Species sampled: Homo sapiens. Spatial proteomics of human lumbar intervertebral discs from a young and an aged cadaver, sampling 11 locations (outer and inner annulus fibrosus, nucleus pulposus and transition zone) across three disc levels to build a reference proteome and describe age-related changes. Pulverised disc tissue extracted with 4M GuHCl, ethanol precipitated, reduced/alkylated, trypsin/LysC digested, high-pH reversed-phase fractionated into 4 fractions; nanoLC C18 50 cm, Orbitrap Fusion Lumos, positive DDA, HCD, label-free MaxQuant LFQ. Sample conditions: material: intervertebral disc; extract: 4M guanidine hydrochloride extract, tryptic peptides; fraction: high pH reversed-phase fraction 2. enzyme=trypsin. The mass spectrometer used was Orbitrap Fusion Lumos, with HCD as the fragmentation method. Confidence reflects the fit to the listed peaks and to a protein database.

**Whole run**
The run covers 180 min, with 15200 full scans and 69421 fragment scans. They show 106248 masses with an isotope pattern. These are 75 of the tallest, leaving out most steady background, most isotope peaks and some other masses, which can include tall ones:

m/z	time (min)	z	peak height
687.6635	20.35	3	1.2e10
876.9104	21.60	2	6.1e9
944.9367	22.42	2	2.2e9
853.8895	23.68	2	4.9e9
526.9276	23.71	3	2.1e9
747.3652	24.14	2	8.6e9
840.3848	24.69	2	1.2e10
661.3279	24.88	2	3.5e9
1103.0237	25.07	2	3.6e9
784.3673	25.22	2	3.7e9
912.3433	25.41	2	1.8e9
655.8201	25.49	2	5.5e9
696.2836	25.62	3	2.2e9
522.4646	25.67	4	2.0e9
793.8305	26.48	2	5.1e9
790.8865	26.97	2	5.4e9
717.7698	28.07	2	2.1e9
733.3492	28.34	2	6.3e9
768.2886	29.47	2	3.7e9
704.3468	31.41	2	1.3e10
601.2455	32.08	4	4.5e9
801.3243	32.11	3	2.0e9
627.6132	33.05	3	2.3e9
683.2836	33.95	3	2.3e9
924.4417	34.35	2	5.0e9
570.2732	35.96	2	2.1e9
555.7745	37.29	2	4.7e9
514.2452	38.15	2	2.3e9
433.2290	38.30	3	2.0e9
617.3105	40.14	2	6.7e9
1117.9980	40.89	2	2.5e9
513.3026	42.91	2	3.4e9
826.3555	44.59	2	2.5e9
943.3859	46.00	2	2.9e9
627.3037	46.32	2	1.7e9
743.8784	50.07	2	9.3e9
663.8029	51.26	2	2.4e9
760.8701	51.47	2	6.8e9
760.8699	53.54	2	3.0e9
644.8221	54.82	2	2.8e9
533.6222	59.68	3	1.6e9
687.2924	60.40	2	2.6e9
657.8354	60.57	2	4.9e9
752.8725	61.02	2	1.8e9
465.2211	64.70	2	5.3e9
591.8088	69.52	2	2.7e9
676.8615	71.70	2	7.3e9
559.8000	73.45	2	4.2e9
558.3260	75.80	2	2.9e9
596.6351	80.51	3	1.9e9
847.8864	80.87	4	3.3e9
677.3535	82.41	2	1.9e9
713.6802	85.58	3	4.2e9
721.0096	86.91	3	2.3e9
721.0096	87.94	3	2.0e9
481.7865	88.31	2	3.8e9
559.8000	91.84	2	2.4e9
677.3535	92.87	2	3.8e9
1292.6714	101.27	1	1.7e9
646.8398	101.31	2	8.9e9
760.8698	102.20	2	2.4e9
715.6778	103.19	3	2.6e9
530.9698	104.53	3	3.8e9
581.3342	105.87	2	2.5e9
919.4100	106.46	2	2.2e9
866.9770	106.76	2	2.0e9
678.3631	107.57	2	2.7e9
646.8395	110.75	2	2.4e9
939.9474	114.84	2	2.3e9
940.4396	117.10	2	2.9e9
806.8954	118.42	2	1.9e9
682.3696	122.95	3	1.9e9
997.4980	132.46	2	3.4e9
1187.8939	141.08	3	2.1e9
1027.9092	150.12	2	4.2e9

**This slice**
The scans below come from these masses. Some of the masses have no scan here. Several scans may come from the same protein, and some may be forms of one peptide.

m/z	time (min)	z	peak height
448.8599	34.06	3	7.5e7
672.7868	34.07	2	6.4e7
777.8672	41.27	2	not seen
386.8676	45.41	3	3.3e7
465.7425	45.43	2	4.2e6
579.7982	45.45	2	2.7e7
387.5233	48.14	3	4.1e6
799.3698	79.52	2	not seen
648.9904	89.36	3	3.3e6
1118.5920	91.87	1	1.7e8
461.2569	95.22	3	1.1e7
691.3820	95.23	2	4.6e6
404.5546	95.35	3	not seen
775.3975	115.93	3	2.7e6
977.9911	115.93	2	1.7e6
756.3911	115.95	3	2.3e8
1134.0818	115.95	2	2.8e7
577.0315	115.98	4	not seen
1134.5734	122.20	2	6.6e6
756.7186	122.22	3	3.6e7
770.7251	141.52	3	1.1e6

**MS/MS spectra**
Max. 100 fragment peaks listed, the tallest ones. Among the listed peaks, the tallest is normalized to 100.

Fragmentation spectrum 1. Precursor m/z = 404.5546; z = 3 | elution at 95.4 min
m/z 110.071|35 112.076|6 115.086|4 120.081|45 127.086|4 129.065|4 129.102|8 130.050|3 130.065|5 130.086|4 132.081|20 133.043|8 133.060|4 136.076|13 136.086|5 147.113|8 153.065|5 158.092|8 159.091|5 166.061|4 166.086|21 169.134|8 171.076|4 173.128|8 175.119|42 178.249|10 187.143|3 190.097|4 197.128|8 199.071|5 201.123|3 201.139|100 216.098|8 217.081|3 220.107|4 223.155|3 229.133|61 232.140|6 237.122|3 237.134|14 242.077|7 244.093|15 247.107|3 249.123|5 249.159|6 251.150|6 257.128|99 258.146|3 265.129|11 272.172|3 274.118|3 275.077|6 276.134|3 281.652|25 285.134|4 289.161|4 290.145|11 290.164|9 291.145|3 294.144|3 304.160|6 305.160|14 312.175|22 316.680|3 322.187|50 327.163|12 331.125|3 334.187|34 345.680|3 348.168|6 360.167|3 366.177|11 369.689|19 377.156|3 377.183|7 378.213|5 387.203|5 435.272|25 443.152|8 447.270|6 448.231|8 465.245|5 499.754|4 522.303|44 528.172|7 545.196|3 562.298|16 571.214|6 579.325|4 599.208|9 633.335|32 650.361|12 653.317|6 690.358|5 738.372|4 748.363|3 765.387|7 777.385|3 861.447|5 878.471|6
Interpreted peaks: 175.119: y1 +R, 322.187: y2 +F, 435.272: y3 +I, 522.303: y4 +S, 650.361: y5 +Q, 765.387: y6 +D, 878.471: y7 +L, 197.128: b2 +PV, 334.187: b3 +H, 447.270: b4 +L, 562.298: b5 +D, 281.652: b5(2+), 690.358: b6 +Q, 345.680: b6(2+), 777.385: b7 +S, 158.092: y1-NH3, 305.160: y2-NH3, 633.335: y5-NH3, 316.680: y5-H2O(2+), 748.363: y6-NH3, 861.447: y7-NH3, 499.754: y8-NH3(2+), 169.134: a2, 331.125: DQS internal, 366.177: HLD internal, 465.245: VHLD internal, 110.071: H immonium, 120.081: F immonium
Possible peptides:
- PVHLDQSIFR (99%)

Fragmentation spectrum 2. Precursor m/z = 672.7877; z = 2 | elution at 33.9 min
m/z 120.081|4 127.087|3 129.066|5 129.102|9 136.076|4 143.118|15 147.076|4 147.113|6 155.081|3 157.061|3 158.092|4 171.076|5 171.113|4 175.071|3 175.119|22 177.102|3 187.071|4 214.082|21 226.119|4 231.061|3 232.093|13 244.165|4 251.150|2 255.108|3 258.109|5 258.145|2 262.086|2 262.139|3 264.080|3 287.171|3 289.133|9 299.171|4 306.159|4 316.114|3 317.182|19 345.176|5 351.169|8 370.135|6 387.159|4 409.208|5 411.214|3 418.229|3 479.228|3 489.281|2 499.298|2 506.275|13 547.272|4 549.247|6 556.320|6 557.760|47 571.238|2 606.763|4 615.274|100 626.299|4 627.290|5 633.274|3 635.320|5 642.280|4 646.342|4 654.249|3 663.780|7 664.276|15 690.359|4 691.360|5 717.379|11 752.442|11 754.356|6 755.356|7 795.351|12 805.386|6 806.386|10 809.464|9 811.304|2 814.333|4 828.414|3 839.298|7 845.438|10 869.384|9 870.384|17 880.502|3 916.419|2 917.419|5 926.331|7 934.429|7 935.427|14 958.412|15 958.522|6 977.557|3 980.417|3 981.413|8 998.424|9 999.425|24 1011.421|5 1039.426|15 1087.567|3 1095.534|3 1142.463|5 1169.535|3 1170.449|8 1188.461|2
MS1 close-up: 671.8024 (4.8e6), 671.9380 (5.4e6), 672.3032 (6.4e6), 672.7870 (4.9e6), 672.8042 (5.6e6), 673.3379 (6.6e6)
Interpreted peaks: 175.119: y1 +R, 306.159: y2 +M, 506.275: y4 +SI, 635.320: y5 +E, 795.351: y6 +C(cam), 958.412: y7 +Y, 557.760: y8(2+) +R, 615.274: y9(2+) +D, 231.061: b2 +DD, 387.159: b3 +R, 839.298: b6 +YC(cam)E, 926.331: b7 +S, 1170.449: b9 +IM, 158.092: y1-NH3, 289.133: y2-NH3, 549.247: y8-NH3(2+), 606.763: y9-NH3(2+), 370.135: b3-NH3, 811.304: a6, 1142.463: a9, 663.780: prec-H2O(2+), 664.276: prec-NH3(2+), 136.076: Y immonium
Possible peptides:
- DDRYC(cam)ESIMR (99%)

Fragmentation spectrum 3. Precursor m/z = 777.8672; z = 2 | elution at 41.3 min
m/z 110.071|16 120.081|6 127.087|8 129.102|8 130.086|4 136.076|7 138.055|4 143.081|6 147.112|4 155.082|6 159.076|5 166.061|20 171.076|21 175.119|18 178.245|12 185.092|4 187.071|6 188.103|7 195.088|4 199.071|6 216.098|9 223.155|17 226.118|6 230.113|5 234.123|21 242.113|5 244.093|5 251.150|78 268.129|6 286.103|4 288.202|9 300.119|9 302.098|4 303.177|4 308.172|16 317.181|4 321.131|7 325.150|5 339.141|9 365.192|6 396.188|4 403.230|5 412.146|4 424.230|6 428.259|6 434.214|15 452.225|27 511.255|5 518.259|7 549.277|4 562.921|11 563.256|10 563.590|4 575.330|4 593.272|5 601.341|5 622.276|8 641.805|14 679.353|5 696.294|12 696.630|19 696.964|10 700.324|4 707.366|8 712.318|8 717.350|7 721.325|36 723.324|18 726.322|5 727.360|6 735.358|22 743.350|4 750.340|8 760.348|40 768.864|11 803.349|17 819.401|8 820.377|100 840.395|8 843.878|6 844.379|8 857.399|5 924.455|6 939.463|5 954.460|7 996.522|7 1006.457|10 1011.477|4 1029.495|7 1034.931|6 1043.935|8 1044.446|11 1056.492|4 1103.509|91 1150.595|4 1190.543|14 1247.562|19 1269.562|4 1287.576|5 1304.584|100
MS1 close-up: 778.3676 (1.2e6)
Interpreted peaks: 175.119: y1 +R, 723.324: y5, 820.377: y6 +P, 1006.457: y7 +W, 1103.509: y8 +P, 1190.543: y9 +S, 1247.562: y10 +G, 1304.584: y11 +G, 721.325: y12(2+) +H, 251.150: b2 +LH, 308.172: b3 +G, 365.192: b4 +G, 452.225: b5 +S, 549.277: b6 +P, 735.358: b7 +W, 803.349: y6-NH3, 712.318: y12-H2O(2+), 434.214: b5-H2O, 717.350: b7-H2O, 223.155: a2, 424.230: a5, 707.366: a7, 768.864: prec-H2O(2+), 185.092: SP internal, 195.088: HG internal, 242.113: GSP internal, 339.141: HGGS internal, 110.071: H immonium, 136.076: Y immonium
Possible peptides:
- LHGGSPWPPC(cam)QYR (99%)

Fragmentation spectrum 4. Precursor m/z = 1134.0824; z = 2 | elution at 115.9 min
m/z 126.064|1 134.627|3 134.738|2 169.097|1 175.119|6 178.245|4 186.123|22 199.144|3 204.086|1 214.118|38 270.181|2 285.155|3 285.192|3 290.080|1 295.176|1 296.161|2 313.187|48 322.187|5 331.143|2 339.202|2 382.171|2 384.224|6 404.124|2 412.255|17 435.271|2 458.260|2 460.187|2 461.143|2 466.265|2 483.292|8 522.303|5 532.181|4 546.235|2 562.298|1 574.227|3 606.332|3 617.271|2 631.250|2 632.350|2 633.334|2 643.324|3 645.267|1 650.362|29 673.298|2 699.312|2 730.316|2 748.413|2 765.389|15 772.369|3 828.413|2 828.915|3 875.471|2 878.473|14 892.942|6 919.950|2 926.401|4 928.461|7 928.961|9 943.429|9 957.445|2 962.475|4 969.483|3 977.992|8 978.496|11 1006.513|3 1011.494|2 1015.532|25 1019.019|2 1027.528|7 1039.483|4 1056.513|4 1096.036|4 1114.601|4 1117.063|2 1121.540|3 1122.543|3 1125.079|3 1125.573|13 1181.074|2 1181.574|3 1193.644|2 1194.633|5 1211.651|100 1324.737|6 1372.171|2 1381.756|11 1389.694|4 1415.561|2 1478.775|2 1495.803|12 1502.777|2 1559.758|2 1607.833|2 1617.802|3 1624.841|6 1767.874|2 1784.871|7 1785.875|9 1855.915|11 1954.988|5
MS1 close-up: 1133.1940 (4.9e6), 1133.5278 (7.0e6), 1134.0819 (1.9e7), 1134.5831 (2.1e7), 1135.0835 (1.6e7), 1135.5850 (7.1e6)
Against scan 1, the neutral mass is about 1055.51 Da heavier. The peaks in common include scan 1's y1, y2, y3, y4, y5, y6 and y7. Moved by the same mass: that scan's b3 to 1389.694 (b13 here), b4 to 1502.777 (b14 here), b5 to 1617.802 (b15 here).
Interpreted peaks: 175.119: y1 +R, 322.187: y2 +F, 435.271: y3 +I, 522.303: y4 +S, 650.362: y5 +Q, 765.389: y6 +D, 878.473: y7 +L, 1015.532: y8 +H, 1114.601: y9 +V, 1211.651: y10 +P, 606.332: y10(2+), 1324.737: y11 +L, 1381.756: y12 +G, 1495.803: y13 +N, 1624.841: y14 +E, 1784.871: y15 +C(cam), 892.942: y15(2+), 1855.915: y16 +A, 928.461: y16(2+), 1954.988: y17 +V, 977.992: y17(2+), 1027.528: y18(2+) +V, 214.118: b2 +NV, 313.187: b3 +V, 412.255: b4 +V, 483.292: b5 +A, 643.324: b6 +C(cam), 772.369: b7 +E, 943.429: b9 +NG, 1056.513: b10 +L, 1389.694: b13 +PVH, 1502.777: b14 +L, 1617.802: b15 +D, 632.350: y5-H2O, 633.334: y5-NH3, 1193.644: y10-H2O, 1194.633: y10-NH3, 1478.775: y13-NH3, 919.950: y16-NH3(2+), 969.483: y17-NH3(2+), 1019.019: y18-NH3(2+), 295.176: b3-H2O, 296.161: b3-NH3, 466.265: b5-NH3, 926.401: b9-NH3, 1039.483: b10-NH3, 186.123: a2, 285.192: a3, 1125.079: prec-H2O(2+), 1125.573: prec-NH3(2+), 199.144: VV internal, 270.181: VVA internal, 285.155: NGL internal, 290.080: C(cam)E internal, 331.143: VAC(cam) internal, 404.124: C(cam)EN internal, 460.187: VAC(cam)E internal, 461.143: C(cam)ENG internal, 562.298: PVHLD internal, 928.961: y16(2+) isotope, 978.496: y17(2+) isotope, 1785.875: y15 isotope
Possible peptides:
- NVVVAC(cam)ENGLPVHLDQSIFR (99%)

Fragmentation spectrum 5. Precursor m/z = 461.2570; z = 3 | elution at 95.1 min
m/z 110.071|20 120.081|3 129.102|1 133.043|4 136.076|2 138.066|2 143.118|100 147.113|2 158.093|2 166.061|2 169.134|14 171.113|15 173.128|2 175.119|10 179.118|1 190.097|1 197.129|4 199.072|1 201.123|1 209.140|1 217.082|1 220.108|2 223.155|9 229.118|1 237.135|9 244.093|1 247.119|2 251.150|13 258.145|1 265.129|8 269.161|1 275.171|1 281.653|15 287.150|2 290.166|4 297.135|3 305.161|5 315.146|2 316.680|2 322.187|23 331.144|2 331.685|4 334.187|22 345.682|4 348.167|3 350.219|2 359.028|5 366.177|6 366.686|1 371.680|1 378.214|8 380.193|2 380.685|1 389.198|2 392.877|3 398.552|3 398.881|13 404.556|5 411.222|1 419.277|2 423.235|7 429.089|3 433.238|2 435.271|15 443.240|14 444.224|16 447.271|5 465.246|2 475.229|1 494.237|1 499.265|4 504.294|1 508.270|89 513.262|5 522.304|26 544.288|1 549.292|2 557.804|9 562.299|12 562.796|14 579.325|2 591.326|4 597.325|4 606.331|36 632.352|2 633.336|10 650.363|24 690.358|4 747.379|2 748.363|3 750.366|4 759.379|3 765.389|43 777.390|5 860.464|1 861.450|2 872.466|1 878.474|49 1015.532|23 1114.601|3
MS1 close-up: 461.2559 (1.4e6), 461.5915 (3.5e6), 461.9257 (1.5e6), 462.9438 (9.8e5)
Relative to scan 1, the neutral mass is about 170.11 Da heavier. Shared peaks include scan 1's y1, y2, y3, y4, y5, y6 and y7. Shifted by that mass: that scan's b3 to 504.294 (b5 here), b6 to 860.464 (b8 here).
Interpreted peaks: 175.119: y1 +R, 322.187: y2 +F, 435.271: y3 +I, 522.304: y4 +S, 650.363: y5 +Q, 765.389: y6 +D, 878.474: y7 +L, 1015.532: y8 +H, 508.270: y8(2+), 1114.601: y9 +V, 557.804: y9(2+), 606.331: y10(2+) +P, 404.556: y10(3+), 171.113: b2 +GL, 504.294: b5 +PVH, 860.464: b8 +LDQ, 158.093: y1-NH3, 305.161: y2-NH3, 632.352: y5-H2O, 633.336: y5-NH3, 316.680: y5-H2O(2+), 747.379: y6-H2O, 748.363: y6-NH3, 861.450: y7-NH3, 499.265: y8-H2O(2+), 549.292: y9-NH3(2+), 597.325: y10-H2O(2+), 465.246: b9-H2O(2+), 143.118: a2, 169.134: PV-CO internal, 173.128: SI-CO internal, 197.129: PV internal, 201.123: SI internal, 209.140: VH-CO internal, 223.155: HL-CO internal, 229.118: LD internal, 237.135: VH internal, 244.093: DQ internal, 251.150: HL internal, 334.187: PVH internal, 350.219: VHL internal, 366.177: HLD internal, 447.271: LPVH internal, 494.237: HLDQ internal, 562.299: PVHLD internal, 690.358: PVHLDQ internal, 110.071: H immonium, 120.081: F immonium
Possible peptides:
- GLPVHLDQSIFR (99%)

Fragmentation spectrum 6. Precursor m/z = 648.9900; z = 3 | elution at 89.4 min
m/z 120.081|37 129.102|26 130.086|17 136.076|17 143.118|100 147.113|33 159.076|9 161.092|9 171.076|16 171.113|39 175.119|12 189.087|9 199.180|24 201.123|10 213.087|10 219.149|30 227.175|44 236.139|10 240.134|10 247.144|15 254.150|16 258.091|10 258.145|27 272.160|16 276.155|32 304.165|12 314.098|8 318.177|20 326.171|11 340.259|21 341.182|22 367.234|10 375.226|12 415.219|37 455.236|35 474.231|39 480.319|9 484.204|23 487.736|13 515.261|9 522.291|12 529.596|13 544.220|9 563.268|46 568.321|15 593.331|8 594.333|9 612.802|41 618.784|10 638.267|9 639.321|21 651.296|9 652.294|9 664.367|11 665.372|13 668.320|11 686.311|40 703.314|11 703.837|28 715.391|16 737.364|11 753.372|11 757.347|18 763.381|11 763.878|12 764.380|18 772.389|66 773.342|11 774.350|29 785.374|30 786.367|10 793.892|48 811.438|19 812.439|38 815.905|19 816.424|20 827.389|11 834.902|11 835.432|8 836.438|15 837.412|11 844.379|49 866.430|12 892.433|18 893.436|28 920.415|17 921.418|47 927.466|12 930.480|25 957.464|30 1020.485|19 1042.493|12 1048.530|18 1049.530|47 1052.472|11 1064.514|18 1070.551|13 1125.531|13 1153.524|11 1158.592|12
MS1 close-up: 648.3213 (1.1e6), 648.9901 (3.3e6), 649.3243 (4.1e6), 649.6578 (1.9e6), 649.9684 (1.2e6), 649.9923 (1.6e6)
Interpreted peaks: 147.113: y1 +K, 318.177: y3 +GN, 455.236: y4 +H, 568.321: y5 +I, 715.391: y6 +F, 930.480: y8 +NT, 522.291: y9(2+) +I, 1158.592: y10 +D, 793.892: y13(2+) +PC(cam)K(carb), 837.412: y14(2+) +S, 171.113: b2 +GL, 272.160: b3 +T, 129.102: y1-H2O, 130.086: y1-NH3, 785.374: y13-NH3(2+), 254.150: b3-H2O, 341.182: b4-H2O, 737.364: b13-NH3(2+), 143.118: a2, 544.220: PC(cam)K(carb)D internal, 120.081: F immonium
Possible peptides:
- GLTSPC(cam)K(carb)DINTFIHGNK (90%)

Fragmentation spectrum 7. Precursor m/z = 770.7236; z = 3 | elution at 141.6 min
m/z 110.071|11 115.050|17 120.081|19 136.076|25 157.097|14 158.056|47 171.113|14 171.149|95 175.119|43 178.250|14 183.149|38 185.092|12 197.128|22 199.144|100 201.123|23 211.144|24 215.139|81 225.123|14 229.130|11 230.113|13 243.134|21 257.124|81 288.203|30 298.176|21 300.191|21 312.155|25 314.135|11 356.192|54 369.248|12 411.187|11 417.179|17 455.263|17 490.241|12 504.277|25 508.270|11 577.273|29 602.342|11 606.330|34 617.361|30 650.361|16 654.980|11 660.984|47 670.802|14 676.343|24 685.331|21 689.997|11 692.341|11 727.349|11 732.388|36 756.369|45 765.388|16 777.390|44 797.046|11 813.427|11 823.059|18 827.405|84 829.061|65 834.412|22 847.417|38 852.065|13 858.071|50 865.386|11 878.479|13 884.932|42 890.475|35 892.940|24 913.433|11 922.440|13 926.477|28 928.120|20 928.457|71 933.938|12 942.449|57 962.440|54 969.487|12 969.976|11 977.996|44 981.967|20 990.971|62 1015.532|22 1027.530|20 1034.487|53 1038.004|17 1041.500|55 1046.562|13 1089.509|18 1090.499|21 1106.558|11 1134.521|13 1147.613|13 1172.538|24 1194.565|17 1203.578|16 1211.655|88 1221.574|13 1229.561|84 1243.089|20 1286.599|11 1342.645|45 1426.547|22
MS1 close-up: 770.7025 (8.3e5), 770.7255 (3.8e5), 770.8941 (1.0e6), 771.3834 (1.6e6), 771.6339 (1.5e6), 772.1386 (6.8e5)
Relative to scan 4, this peptide measures about 43.00 Da heavier. The peaks in common include scan 4's y7, y8, y10, y10(2+), y15(2+), y16(2+), y17(2+) and y18(2+). Shifted by that mass: scan 4's b2 to 257.124, b3 to 356.192, b4 to 455.263.
Interpreted peaks: 175.119: y1 +R, 650.361: y5, 765.388: y6 +D, 878.479: y7 +L, 1015.532: y8 +H, 508.270: y8(2+), 1211.655: y10 +PV, 606.330: y10(2+), 892.940: y15(2+), 928.457: y16(2+) +A, 977.996: y17(2+) +V, 1027.530: y18(2+) +V, 158.056: b1 +(carb)-N, 257.124: b2 +V, 356.192: b3 +V, 455.263: b4 +V, 969.487: y17-NH3(2+), 229.130: a2, 369.248: VVVA internal, 110.071: H immonium, 120.081: F immonium
Possible peptides:
- (carb)-NVVVAC(cam)ENGLPVHLDQSIFR (90%)

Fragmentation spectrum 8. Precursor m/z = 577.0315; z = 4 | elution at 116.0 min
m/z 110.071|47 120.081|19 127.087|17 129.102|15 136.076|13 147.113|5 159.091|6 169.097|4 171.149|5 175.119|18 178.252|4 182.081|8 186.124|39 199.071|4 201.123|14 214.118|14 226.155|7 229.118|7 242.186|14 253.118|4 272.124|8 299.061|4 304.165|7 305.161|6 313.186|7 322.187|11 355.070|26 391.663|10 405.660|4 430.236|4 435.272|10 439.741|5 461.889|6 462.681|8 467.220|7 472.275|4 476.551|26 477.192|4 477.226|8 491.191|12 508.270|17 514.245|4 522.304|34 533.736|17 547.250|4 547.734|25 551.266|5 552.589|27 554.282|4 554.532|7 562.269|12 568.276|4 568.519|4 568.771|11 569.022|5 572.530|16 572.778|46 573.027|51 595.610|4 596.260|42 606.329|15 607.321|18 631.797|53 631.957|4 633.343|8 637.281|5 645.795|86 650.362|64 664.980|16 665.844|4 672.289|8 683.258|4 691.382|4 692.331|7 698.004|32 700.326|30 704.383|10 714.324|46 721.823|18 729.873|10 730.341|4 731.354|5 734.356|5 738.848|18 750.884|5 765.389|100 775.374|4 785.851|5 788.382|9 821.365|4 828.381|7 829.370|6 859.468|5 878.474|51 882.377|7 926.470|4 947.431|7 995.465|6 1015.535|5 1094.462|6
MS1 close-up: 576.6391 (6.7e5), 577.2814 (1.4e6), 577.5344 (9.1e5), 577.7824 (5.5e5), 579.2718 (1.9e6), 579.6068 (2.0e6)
Relative to scan 4, the neutral mass is about 37.95 Da heavier. The peaks in common include that scan's y2, y3, y4, y5, y6, y7, y8 and y10(2+). Moved by the same mass, divided by the ion's charge: that scan's b10 to 1094.462, y16(2+) to 947.431.
Interpreted peaks: 175.119: y1 +R, 322.187: y2 +F, 435.272: y3 +I, 522.304: y4 +S, 650.362: y5 +Q, 765.389: y6 +D, 878.474: y7 +L, 439.741: y7(2+), 1015.535: y8 +H, 508.270: y8(2+), 606.329: y10(2+) +PV, 691.382: y12(2+) +GL, 947.431: y16(2+), 631.957: y16(3+), 664.980: y17(3+) +V, 698.004: y18(3+) +V, 214.118: b2 +NV, 313.186: b3 +V, 1094.462: b10, 714.324: b13(2+) +PVH, 828.381: b15(2+) +LD, 305.161: y2-NH3, 186.124: a2, 572.530: prec-H2O(4+), 572.778: prec-NH3(4+), 201.123: SI internal, 229.118: LD internal, 110.071: H immonium, 120.081: F immonium, 573.027: prec-NH3(4+) isotope
Possible peptides:
- NVVVAC(cam)ENGLPVHLDQSIFR, carrying a calcium ion in place of two protons (+37.947 Da) at an undetermined site (90%)

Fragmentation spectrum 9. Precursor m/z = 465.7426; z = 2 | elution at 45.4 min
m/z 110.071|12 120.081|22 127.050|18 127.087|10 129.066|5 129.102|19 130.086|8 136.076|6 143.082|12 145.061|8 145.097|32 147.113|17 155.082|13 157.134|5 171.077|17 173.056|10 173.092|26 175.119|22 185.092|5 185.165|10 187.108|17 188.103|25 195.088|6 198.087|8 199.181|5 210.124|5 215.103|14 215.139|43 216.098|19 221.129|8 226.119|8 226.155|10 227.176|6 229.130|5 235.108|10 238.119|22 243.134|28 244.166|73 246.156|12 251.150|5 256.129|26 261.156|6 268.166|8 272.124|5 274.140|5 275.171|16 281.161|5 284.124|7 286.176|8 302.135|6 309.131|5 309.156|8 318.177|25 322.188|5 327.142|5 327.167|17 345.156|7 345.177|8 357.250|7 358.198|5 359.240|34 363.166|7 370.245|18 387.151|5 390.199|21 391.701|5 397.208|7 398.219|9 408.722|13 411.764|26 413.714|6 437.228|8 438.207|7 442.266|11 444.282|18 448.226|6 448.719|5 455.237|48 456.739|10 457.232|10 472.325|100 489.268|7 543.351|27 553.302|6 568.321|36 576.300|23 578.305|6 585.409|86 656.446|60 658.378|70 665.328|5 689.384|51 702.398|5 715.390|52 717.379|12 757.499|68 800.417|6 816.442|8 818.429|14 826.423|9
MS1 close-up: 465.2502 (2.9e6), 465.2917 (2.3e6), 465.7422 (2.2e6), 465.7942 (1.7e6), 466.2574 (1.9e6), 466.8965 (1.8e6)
Relative to scan 6, this peptide measures about 1014.48 Da lighter. Shared peaks include scan 6's y1, y3, y4, y5 and y6.
Interpreted peaks: 147.113: y1 +K, 261.156: y2 +N, 318.177: y3 +G, 455.237: y4 +H, 568.321: y5 +I, 715.390: y6 +F, 358.198: y6(2+), 816.442: y7 +T, 408.722: y7(2+), 216.098: b2 +NT, 363.166: b3 +F, 129.102: y1-H2O, 130.086: y1-NH3, 437.228: y4-H2O, 438.207: y4-NH3, 198.087: b2-H2O, 345.156: b3-H2O, 188.103: a2, 456.739: prec-H2O(2+), 457.232: prec-NH3(2+), 309.131: HGN internal, 398.219: FIH internal, 110.071: H immonium, 120.081: F immonium
Possible peptides:
- NTFIHGNK (99%)

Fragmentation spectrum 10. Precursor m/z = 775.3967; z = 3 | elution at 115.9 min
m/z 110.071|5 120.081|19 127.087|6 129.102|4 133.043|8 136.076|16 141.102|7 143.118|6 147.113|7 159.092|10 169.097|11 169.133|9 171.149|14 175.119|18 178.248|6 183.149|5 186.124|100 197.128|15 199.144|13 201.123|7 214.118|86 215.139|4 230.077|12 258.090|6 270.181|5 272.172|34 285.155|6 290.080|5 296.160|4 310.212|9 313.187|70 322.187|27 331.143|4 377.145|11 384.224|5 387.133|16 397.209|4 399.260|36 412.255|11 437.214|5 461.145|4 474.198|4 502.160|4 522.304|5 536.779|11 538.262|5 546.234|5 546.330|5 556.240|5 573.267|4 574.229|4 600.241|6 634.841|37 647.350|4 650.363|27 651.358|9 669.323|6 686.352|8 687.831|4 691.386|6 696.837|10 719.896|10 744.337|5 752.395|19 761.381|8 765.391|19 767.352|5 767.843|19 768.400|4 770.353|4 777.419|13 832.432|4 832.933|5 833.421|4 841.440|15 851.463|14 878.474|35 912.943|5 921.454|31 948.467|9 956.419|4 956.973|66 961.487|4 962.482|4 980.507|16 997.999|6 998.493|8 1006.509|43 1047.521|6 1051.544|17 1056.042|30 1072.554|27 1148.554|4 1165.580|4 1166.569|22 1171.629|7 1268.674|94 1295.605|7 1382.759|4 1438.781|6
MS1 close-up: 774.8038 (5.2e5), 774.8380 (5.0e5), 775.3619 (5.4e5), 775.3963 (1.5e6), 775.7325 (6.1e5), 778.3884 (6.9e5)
Against scan 4, the neutral mass is about 57.02 Da heavier. The peaks in common include that scan's b3, b4, y1, y2, y4, y5, y6 and y7. Shifted by that mass, divided by the ion's charge: scan 4's y8 to 1072.554, y9 to 1171.629, y10 to 1268.674, y10(2+) to 634.841, y12 to 1438.781.
Interpreted peaks: 175.119: y1 +R, 322.187: y2 +F, 522.304: y4 +SI, 650.363: y5 +Q, 765.391: y6 +D, 878.474: y7 +L, 1072.554: y8 +H(cam), 536.779: y8(2+), 1171.629: y9 +V, 1268.674: y10 +P, 634.841: y10(2+), 691.386: y11(2+) +L, 1438.781: y12 +G, 719.896: y12(2+), 841.440: y14(2+) +EN, 921.454: y15(2+) +C(cam), 956.973: y16(2+) +A, 1006.509: y17(2+) +V, 1056.042: y18(2+) +V, 214.118: b2 +NV, 313.187: b3 +V, 412.255: b4 +V, 768.400: y13-NH3(2+), 832.432: y14-H2O(2+), 832.933: y14-NH3(2+), 912.943: y15-NH3(2+), 948.467: y16-NH3(2+), 997.999: y17-NH3(2+), 1047.521: y18-NH3(2+), 296.160: b3-NH3, 186.124: a2, 169.133: PV-CO internal, 171.149: VV-CO internal, 197.128: PV internal, 199.144: VV internal, 201.123: SI internal, 270.181: VVA internal, 285.155: NGL internal, 290.080: C(cam)E internal, 310.212: LPV internal, 331.143: VAC(cam) internal, 461.145: C(cam)ENG internal, 110.071: H immonium, 120.081: F immonium, 133.043: C(cam) immonium, 998.493: y17-NH3(2+) isotope
Possible peptides:
- NVVVAC(cam)ENGLPVH(cam)LDQSIFR (90%)

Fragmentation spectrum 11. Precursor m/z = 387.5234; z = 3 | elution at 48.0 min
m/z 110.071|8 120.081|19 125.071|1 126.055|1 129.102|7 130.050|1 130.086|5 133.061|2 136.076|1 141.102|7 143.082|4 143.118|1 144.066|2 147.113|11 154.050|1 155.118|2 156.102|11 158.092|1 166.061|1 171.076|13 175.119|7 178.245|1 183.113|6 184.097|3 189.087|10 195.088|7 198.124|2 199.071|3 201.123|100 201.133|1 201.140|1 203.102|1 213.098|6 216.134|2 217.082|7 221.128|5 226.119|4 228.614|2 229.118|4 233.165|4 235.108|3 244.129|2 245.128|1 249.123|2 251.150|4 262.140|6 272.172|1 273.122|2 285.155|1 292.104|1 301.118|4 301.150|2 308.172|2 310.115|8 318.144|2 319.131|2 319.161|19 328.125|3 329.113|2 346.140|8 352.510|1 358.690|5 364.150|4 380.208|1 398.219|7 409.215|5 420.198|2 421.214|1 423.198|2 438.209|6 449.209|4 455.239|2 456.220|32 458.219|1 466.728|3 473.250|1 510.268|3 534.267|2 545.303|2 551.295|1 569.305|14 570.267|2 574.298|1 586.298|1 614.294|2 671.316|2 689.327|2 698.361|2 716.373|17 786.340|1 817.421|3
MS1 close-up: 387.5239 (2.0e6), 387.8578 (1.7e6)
Interpreted peaks: 147.113: y1 +K, 262.140: y2 +N(deam), 319.161: y3 +G, 456.220: y4 +H, 228.614: y4(2+), 569.305: y5 +I, 285.155: y5(2+), 716.373: y6 +F, 358.690: y6(2+), 817.421: y7 +T, 409.215: y7(2+), 466.728: y8(2+) +N(deam), 229.118: b2 +DI, 129.102: y1-H2O, 130.086: y1-NH3, 244.129: y2-H2O, 301.150: y3-H2O, 438.209: y4-H2O, 201.123: a2, 189.087: N(deam)T-CO internal, 195.088: HG internal, 199.071: N(deam)T-H2O internal, 217.082: N(deam)T internal, 221.128: TF-CO internal, 249.123: TF internal, 251.150: IH internal, 308.172: IHG internal, 310.115: HGN(deam) internal, 346.140: N(deam)TF-H2O internal, 364.150: N(deam)TF internal, 398.219: FIH internal, 423.198: IHGN(deam) internal, 455.239: FIHG internal, 110.071: H immonium, 120.081: F immonium
Possible peptides:
- DIN(deam)TFIHGN(deam)K (99%)

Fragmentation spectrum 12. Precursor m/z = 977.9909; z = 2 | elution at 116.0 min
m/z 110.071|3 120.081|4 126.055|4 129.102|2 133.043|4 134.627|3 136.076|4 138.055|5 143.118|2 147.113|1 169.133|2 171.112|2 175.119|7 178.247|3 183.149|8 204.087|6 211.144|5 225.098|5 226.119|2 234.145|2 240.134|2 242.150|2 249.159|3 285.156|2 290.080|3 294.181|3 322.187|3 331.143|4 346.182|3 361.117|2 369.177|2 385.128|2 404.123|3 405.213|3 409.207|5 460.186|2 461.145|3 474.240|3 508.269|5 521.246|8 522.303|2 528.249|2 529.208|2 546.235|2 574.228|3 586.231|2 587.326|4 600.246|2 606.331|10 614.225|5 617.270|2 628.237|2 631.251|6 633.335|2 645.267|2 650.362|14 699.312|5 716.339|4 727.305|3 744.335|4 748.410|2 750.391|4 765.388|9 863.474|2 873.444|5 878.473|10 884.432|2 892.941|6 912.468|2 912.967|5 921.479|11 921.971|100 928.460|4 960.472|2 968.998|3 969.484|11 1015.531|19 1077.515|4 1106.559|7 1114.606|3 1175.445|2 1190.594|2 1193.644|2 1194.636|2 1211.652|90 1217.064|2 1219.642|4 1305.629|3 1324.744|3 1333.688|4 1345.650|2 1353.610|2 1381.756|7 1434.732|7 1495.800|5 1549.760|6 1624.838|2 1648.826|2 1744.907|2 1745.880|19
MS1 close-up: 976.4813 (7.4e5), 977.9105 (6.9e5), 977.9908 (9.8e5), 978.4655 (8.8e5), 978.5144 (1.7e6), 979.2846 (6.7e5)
Relative to scan 4, the neutral mass is about 312.18 Da lighter. The two peak together, so the shorter may have broken off the longer in the ion source. Recurring here: scan 4's y10, y10(2+), y11, y12, y13, y14, y15(2+) and y16(2+). Shifted by that mass: that scan's b5 to 171.112 (b2 here), b6 to 331.143 (b3 here), b7 to 460.186 (b4 here), b9 to 631.251 (b6 here), b10 to 744.335 (b7 here).
Interpreted peaks: 175.119: y1 +R, 322.187: y2 +F, 522.303: y4 +SI, 650.362: y5 +Q, 765.388: y6 +D, 878.473: y7 +L, 1015.531: y8 +H, 508.269: y8(2+), 1114.606: y9 +V, 1211.652: y10 +P, 606.331: y10(2+), 1324.744: y11 +L, 1381.756: y12 +G, 1495.800: y13 +N, 748.410: y13(2+), 1624.838: y14 +E, 892.941: y15(2+) +C(cam), 928.460: y16(2+) +A, 171.112: b2 +VA, 331.143: b3 +C(cam), 460.186: b4 +E, 574.228: b5 +N, 631.251: b6 +G, 744.335: b7 +L, 1077.515: b10 +PVH, 1190.594: b11 +L, 1305.629: b12 +D, 633.335: y5-NH3, 1193.644: y10-H2O, 1194.636: y10-NH3, 884.432: y15-NH3(2+), 614.225: b6-NH3, 727.305: b7-NH3, 143.118: a2, 546.235: a5, 716.339: a7, 969.484: prec-NH3(2+), 183.149: LP-CO internal, 211.144: LP internal, 285.156: NGL internal, 290.080: C(cam)E internal, 361.117: AC(cam)E internal, 404.123: C(cam)EN internal, 461.145: C(cam)ENG internal, 110.071: H immonium, 120.081: F immonium, 133.043: C(cam) immonium
Possible peptides:
- VAC(cam)ENGLPVHLDQSIFR (99%)

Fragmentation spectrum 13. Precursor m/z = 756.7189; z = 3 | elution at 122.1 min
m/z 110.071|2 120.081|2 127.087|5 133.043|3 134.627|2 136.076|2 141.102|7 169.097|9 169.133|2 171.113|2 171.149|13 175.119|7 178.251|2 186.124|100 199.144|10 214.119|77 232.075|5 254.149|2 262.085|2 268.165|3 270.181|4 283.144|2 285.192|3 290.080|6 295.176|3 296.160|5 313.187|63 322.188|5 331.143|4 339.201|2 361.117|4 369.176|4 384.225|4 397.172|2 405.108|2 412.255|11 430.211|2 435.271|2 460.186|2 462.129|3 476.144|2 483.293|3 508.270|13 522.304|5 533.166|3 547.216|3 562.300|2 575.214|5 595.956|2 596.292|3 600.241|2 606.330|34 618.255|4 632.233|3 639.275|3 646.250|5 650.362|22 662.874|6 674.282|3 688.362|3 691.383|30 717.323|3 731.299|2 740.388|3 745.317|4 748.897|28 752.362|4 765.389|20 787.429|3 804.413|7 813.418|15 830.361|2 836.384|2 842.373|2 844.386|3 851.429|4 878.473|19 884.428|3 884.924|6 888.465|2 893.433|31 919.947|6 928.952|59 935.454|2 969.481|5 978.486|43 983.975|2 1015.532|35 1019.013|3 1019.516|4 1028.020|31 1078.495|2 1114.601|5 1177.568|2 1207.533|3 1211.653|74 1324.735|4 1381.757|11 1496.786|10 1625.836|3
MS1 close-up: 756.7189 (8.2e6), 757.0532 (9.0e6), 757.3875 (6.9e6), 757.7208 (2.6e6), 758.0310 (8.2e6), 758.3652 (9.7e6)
Relative to scan 4, this peptide measures about 0.98 Da heavier. The peaks in common include scan 4's y6, y7, y8, y9, y10, y10(2+), y11 and y12. Moved by the same mass, divided by the ion's charge: that scan's y13 to 1496.786, y14 to 1625.836, y15(2+) to 893.433, y16(2+) to 928.952, y17(2+) to 978.486.
Interpreted peaks: 175.119: y1 +R, 322.188: y2 +F, 435.271: y3 +I, 522.304: y4 +S, 650.362: y5 +Q, 765.389: y6 +D, 878.473: y7 +L, 1015.532: y8 +H, 508.270: y8(2+), 1114.601: y9 +V, 1211.653: y10 +P, 606.330: y10(2+), 1324.735: y11 +L, 662.874: y11(2+), 1381.757: y12 +G, 691.383: y12(2+), 1496.786: y13 +N(deam), 748.897: y13(2+), 1625.836: y14 +E, 813.418: y14(2+), 893.433: y15(2+) +C(cam), 928.952: y16(2+) +A, 978.486: y17(2+) +V, 1028.020: y18(2+) +V, 214.119: b2 +NV, 313.187: b3 +V, 412.255: b4 +V, 483.293: b5 +A, 740.388: y13-NH3(2+), 804.413: y14-H2O(2+), 884.428: y15-H2O(2+), 884.924: y15-NH3(2+), 919.947: y16-H2O(2+), 969.481: y17-H2O(2+), 1019.013: y18-H2O(2+), 1019.516: y18-NH3(2+), 295.176: b3-H2O, 296.160: b3-NH3, 186.124: a2, 285.192: a3, 171.113: VA internal, 171.149: VV-CO internal, 199.144: VV internal, 232.075: AC(cam) internal, 262.085: C(cam)E-CO internal, 268.165: GLP internal, 270.181: VVA internal, 290.080: C(cam)E internal, 331.143: VAC(cam) internal, 361.117: AC(cam)E internal, 405.108: C(cam)EN(deam) internal, 430.211: VVAC(cam) internal, 460.186: VAC(cam)E internal, 462.129: C(cam)EN(deam)G internal, 476.144: AC(cam)EN(deam) internal, 562.300: PVHLD internal, 110.071: H immonium, 120.081: F immonium, 133.043: C(cam) immonium
Possible peptides:
- NVVVAC(cam)EN(deam)GLPVHLDQSIFR (99%)

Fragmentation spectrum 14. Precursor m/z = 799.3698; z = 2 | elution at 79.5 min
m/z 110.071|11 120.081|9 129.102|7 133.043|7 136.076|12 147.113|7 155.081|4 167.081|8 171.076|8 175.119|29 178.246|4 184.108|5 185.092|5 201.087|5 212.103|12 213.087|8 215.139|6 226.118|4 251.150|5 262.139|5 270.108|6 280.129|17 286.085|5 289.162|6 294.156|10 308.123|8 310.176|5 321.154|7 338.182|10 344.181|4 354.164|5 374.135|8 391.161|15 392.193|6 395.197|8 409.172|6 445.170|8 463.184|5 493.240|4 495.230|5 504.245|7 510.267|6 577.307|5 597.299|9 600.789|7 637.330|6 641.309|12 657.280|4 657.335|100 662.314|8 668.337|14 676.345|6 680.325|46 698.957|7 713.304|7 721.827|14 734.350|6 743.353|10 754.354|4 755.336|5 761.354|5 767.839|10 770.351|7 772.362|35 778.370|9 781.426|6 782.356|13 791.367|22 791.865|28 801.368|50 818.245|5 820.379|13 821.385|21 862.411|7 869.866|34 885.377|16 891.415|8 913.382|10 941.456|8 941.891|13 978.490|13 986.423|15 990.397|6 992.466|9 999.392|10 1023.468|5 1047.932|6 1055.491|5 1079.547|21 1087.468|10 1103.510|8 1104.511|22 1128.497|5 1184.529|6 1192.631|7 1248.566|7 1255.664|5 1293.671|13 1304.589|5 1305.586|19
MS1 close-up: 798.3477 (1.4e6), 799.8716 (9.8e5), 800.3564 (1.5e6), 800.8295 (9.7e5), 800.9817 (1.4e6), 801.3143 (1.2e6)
Interpreted peaks: 175.119: y1 +R, 338.182: y2 +Y, 820.379: y6, 1103.510: y8 +PW, 1304.589: y11 +GGS, 294.156: b2 +(carb)-LH, 495.230: b5 +GGS, 778.370: b7 +PW, 321.154: y2-NH3, 129.102: a1, 110.071: H immonium, 133.043: C(cam) immonium, 136.076: Y immonium
Possible peptides:
- (carb)-LHGGSPWPPC(cam)QYR (35%)
- another sequence or form (65%)

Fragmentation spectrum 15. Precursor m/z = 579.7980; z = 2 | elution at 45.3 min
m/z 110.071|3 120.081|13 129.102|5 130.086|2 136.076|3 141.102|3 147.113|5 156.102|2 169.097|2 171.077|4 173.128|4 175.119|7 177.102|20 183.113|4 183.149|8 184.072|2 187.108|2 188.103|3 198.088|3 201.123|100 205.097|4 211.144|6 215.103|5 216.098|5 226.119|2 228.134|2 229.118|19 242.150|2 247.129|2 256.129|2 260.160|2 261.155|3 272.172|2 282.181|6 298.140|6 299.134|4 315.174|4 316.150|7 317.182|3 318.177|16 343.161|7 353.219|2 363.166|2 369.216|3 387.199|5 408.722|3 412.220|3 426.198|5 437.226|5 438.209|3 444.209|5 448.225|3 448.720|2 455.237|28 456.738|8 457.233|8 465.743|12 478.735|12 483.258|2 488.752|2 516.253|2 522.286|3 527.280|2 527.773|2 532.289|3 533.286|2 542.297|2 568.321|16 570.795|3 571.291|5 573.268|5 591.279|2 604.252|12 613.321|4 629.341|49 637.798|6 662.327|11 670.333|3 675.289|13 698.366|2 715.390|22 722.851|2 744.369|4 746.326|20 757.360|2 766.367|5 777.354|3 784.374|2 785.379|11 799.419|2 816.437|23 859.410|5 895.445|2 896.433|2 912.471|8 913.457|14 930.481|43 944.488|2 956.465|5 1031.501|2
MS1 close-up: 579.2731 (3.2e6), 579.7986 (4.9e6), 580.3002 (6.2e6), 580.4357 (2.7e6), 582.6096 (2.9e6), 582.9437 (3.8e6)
Against scan 11, the neutral mass is about 1.97 Da lighter. Shared peaks include that scan's b2 and y1. Shifted by that mass, divided by the ion's charge: that scan's y8(2+) to 465.743.
Interpreted peaks: 147.113: y1 +K, 261.155: y2 +N, 318.177: y3 +G, 455.237: y4 +H, 568.321: y5 +I, 715.390: y6 +F, 816.437: y7 +T, 408.722: y7(2+), 930.481: y8 +N, 465.743: y8(2+), 522.286: y9(2+) +I, 229.118: b2 +DI, 343.161: b3 +N, 444.209: b4 +T, 591.279: b5 +F, 129.102: y1-H2O, 130.086: y1-NH3, 437.226: y4-H2O, 438.209: y4-NH3, 698.366: y6-NH3, 912.471: y8-H2O, 913.457: y8-NH3, 456.738: y8-H2O(2+), 457.233: y8-NH3(2+), 426.198: b4-H2O, 573.268: b5-H2O, 201.123: a2, 570.795: prec-H2O(2+), 571.291: prec-NH3(2+), 188.103: NT-CO internal, 198.088: NT-H2O internal, 216.098: NT internal, 228.134: IN internal, 363.166: NTF internal, 110.071: H immonium, 120.081: F immonium
Possible peptides:
- DINTFIHGNK (99%)

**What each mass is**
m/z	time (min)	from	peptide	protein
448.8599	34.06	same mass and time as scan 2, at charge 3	DDRYC(cam)ESIMR	ANG
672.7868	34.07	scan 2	DDRYC(cam)ESIMR	ANG
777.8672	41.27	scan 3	LHGGSPWPPC(cam)QYR	ANG
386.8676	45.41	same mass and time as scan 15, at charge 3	DINTFIHGNK	ANG
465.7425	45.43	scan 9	NTFIHGNK	ANG
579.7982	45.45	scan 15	DINTFIHGNK	ANG
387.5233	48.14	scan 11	DIN(deam)TFIHGN(deam)K	ANG
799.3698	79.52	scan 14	(carb)-LHGGSPWPPC(cam)QYR (only a guess)	ANG, if the peptide is right
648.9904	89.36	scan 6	GLTSPC(cam)K(carb)DINTFIHGNK	ANG
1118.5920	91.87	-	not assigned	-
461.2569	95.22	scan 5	GLPVHLDQSIFR	ANG
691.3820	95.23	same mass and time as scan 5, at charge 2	GLPVHLDQSIFR	ANG
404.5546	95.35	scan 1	PVHLDQSIFR	ANG
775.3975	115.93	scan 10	NVVVAC(cam)ENGLPVH(cam)LDQSIFR	ANG
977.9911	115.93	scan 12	VAC(cam)ENGLPVHLDQSIFR	ANG
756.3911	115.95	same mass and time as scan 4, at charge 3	NVVVAC(cam)ENGLPVHLDQSIFR	ANG
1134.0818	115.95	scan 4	NVVVAC(cam)ENGLPVHLDQSIFR	ANG
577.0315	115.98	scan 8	NVVVAC(cam)ENGLPVHLDQSIFR plus a calcium ion in place of two protons (+37.947 Da), site not determined	ANG
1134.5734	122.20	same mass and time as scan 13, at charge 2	NVVVAC(cam)EN(deam)GLPVHLDQSIFR	ANG
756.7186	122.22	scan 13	NVVVAC(cam)EN(deam)GLPVHLDQSIFR	ANG
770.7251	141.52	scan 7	(carb)-NVVVAC(cam)ENGLPVHLDQSIFR	ANG

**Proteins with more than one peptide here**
- Scans 1, 2, 3, 4, 5, 6, 7, 8, 9, 10, 11, 12, 13 and 15: 9 peptides of Angiogenin (ANG, P03950). These scans cover residues 46-55, 58-74, 107-119 and 126-145 of its 147 residues. Scan 14 may belong here too.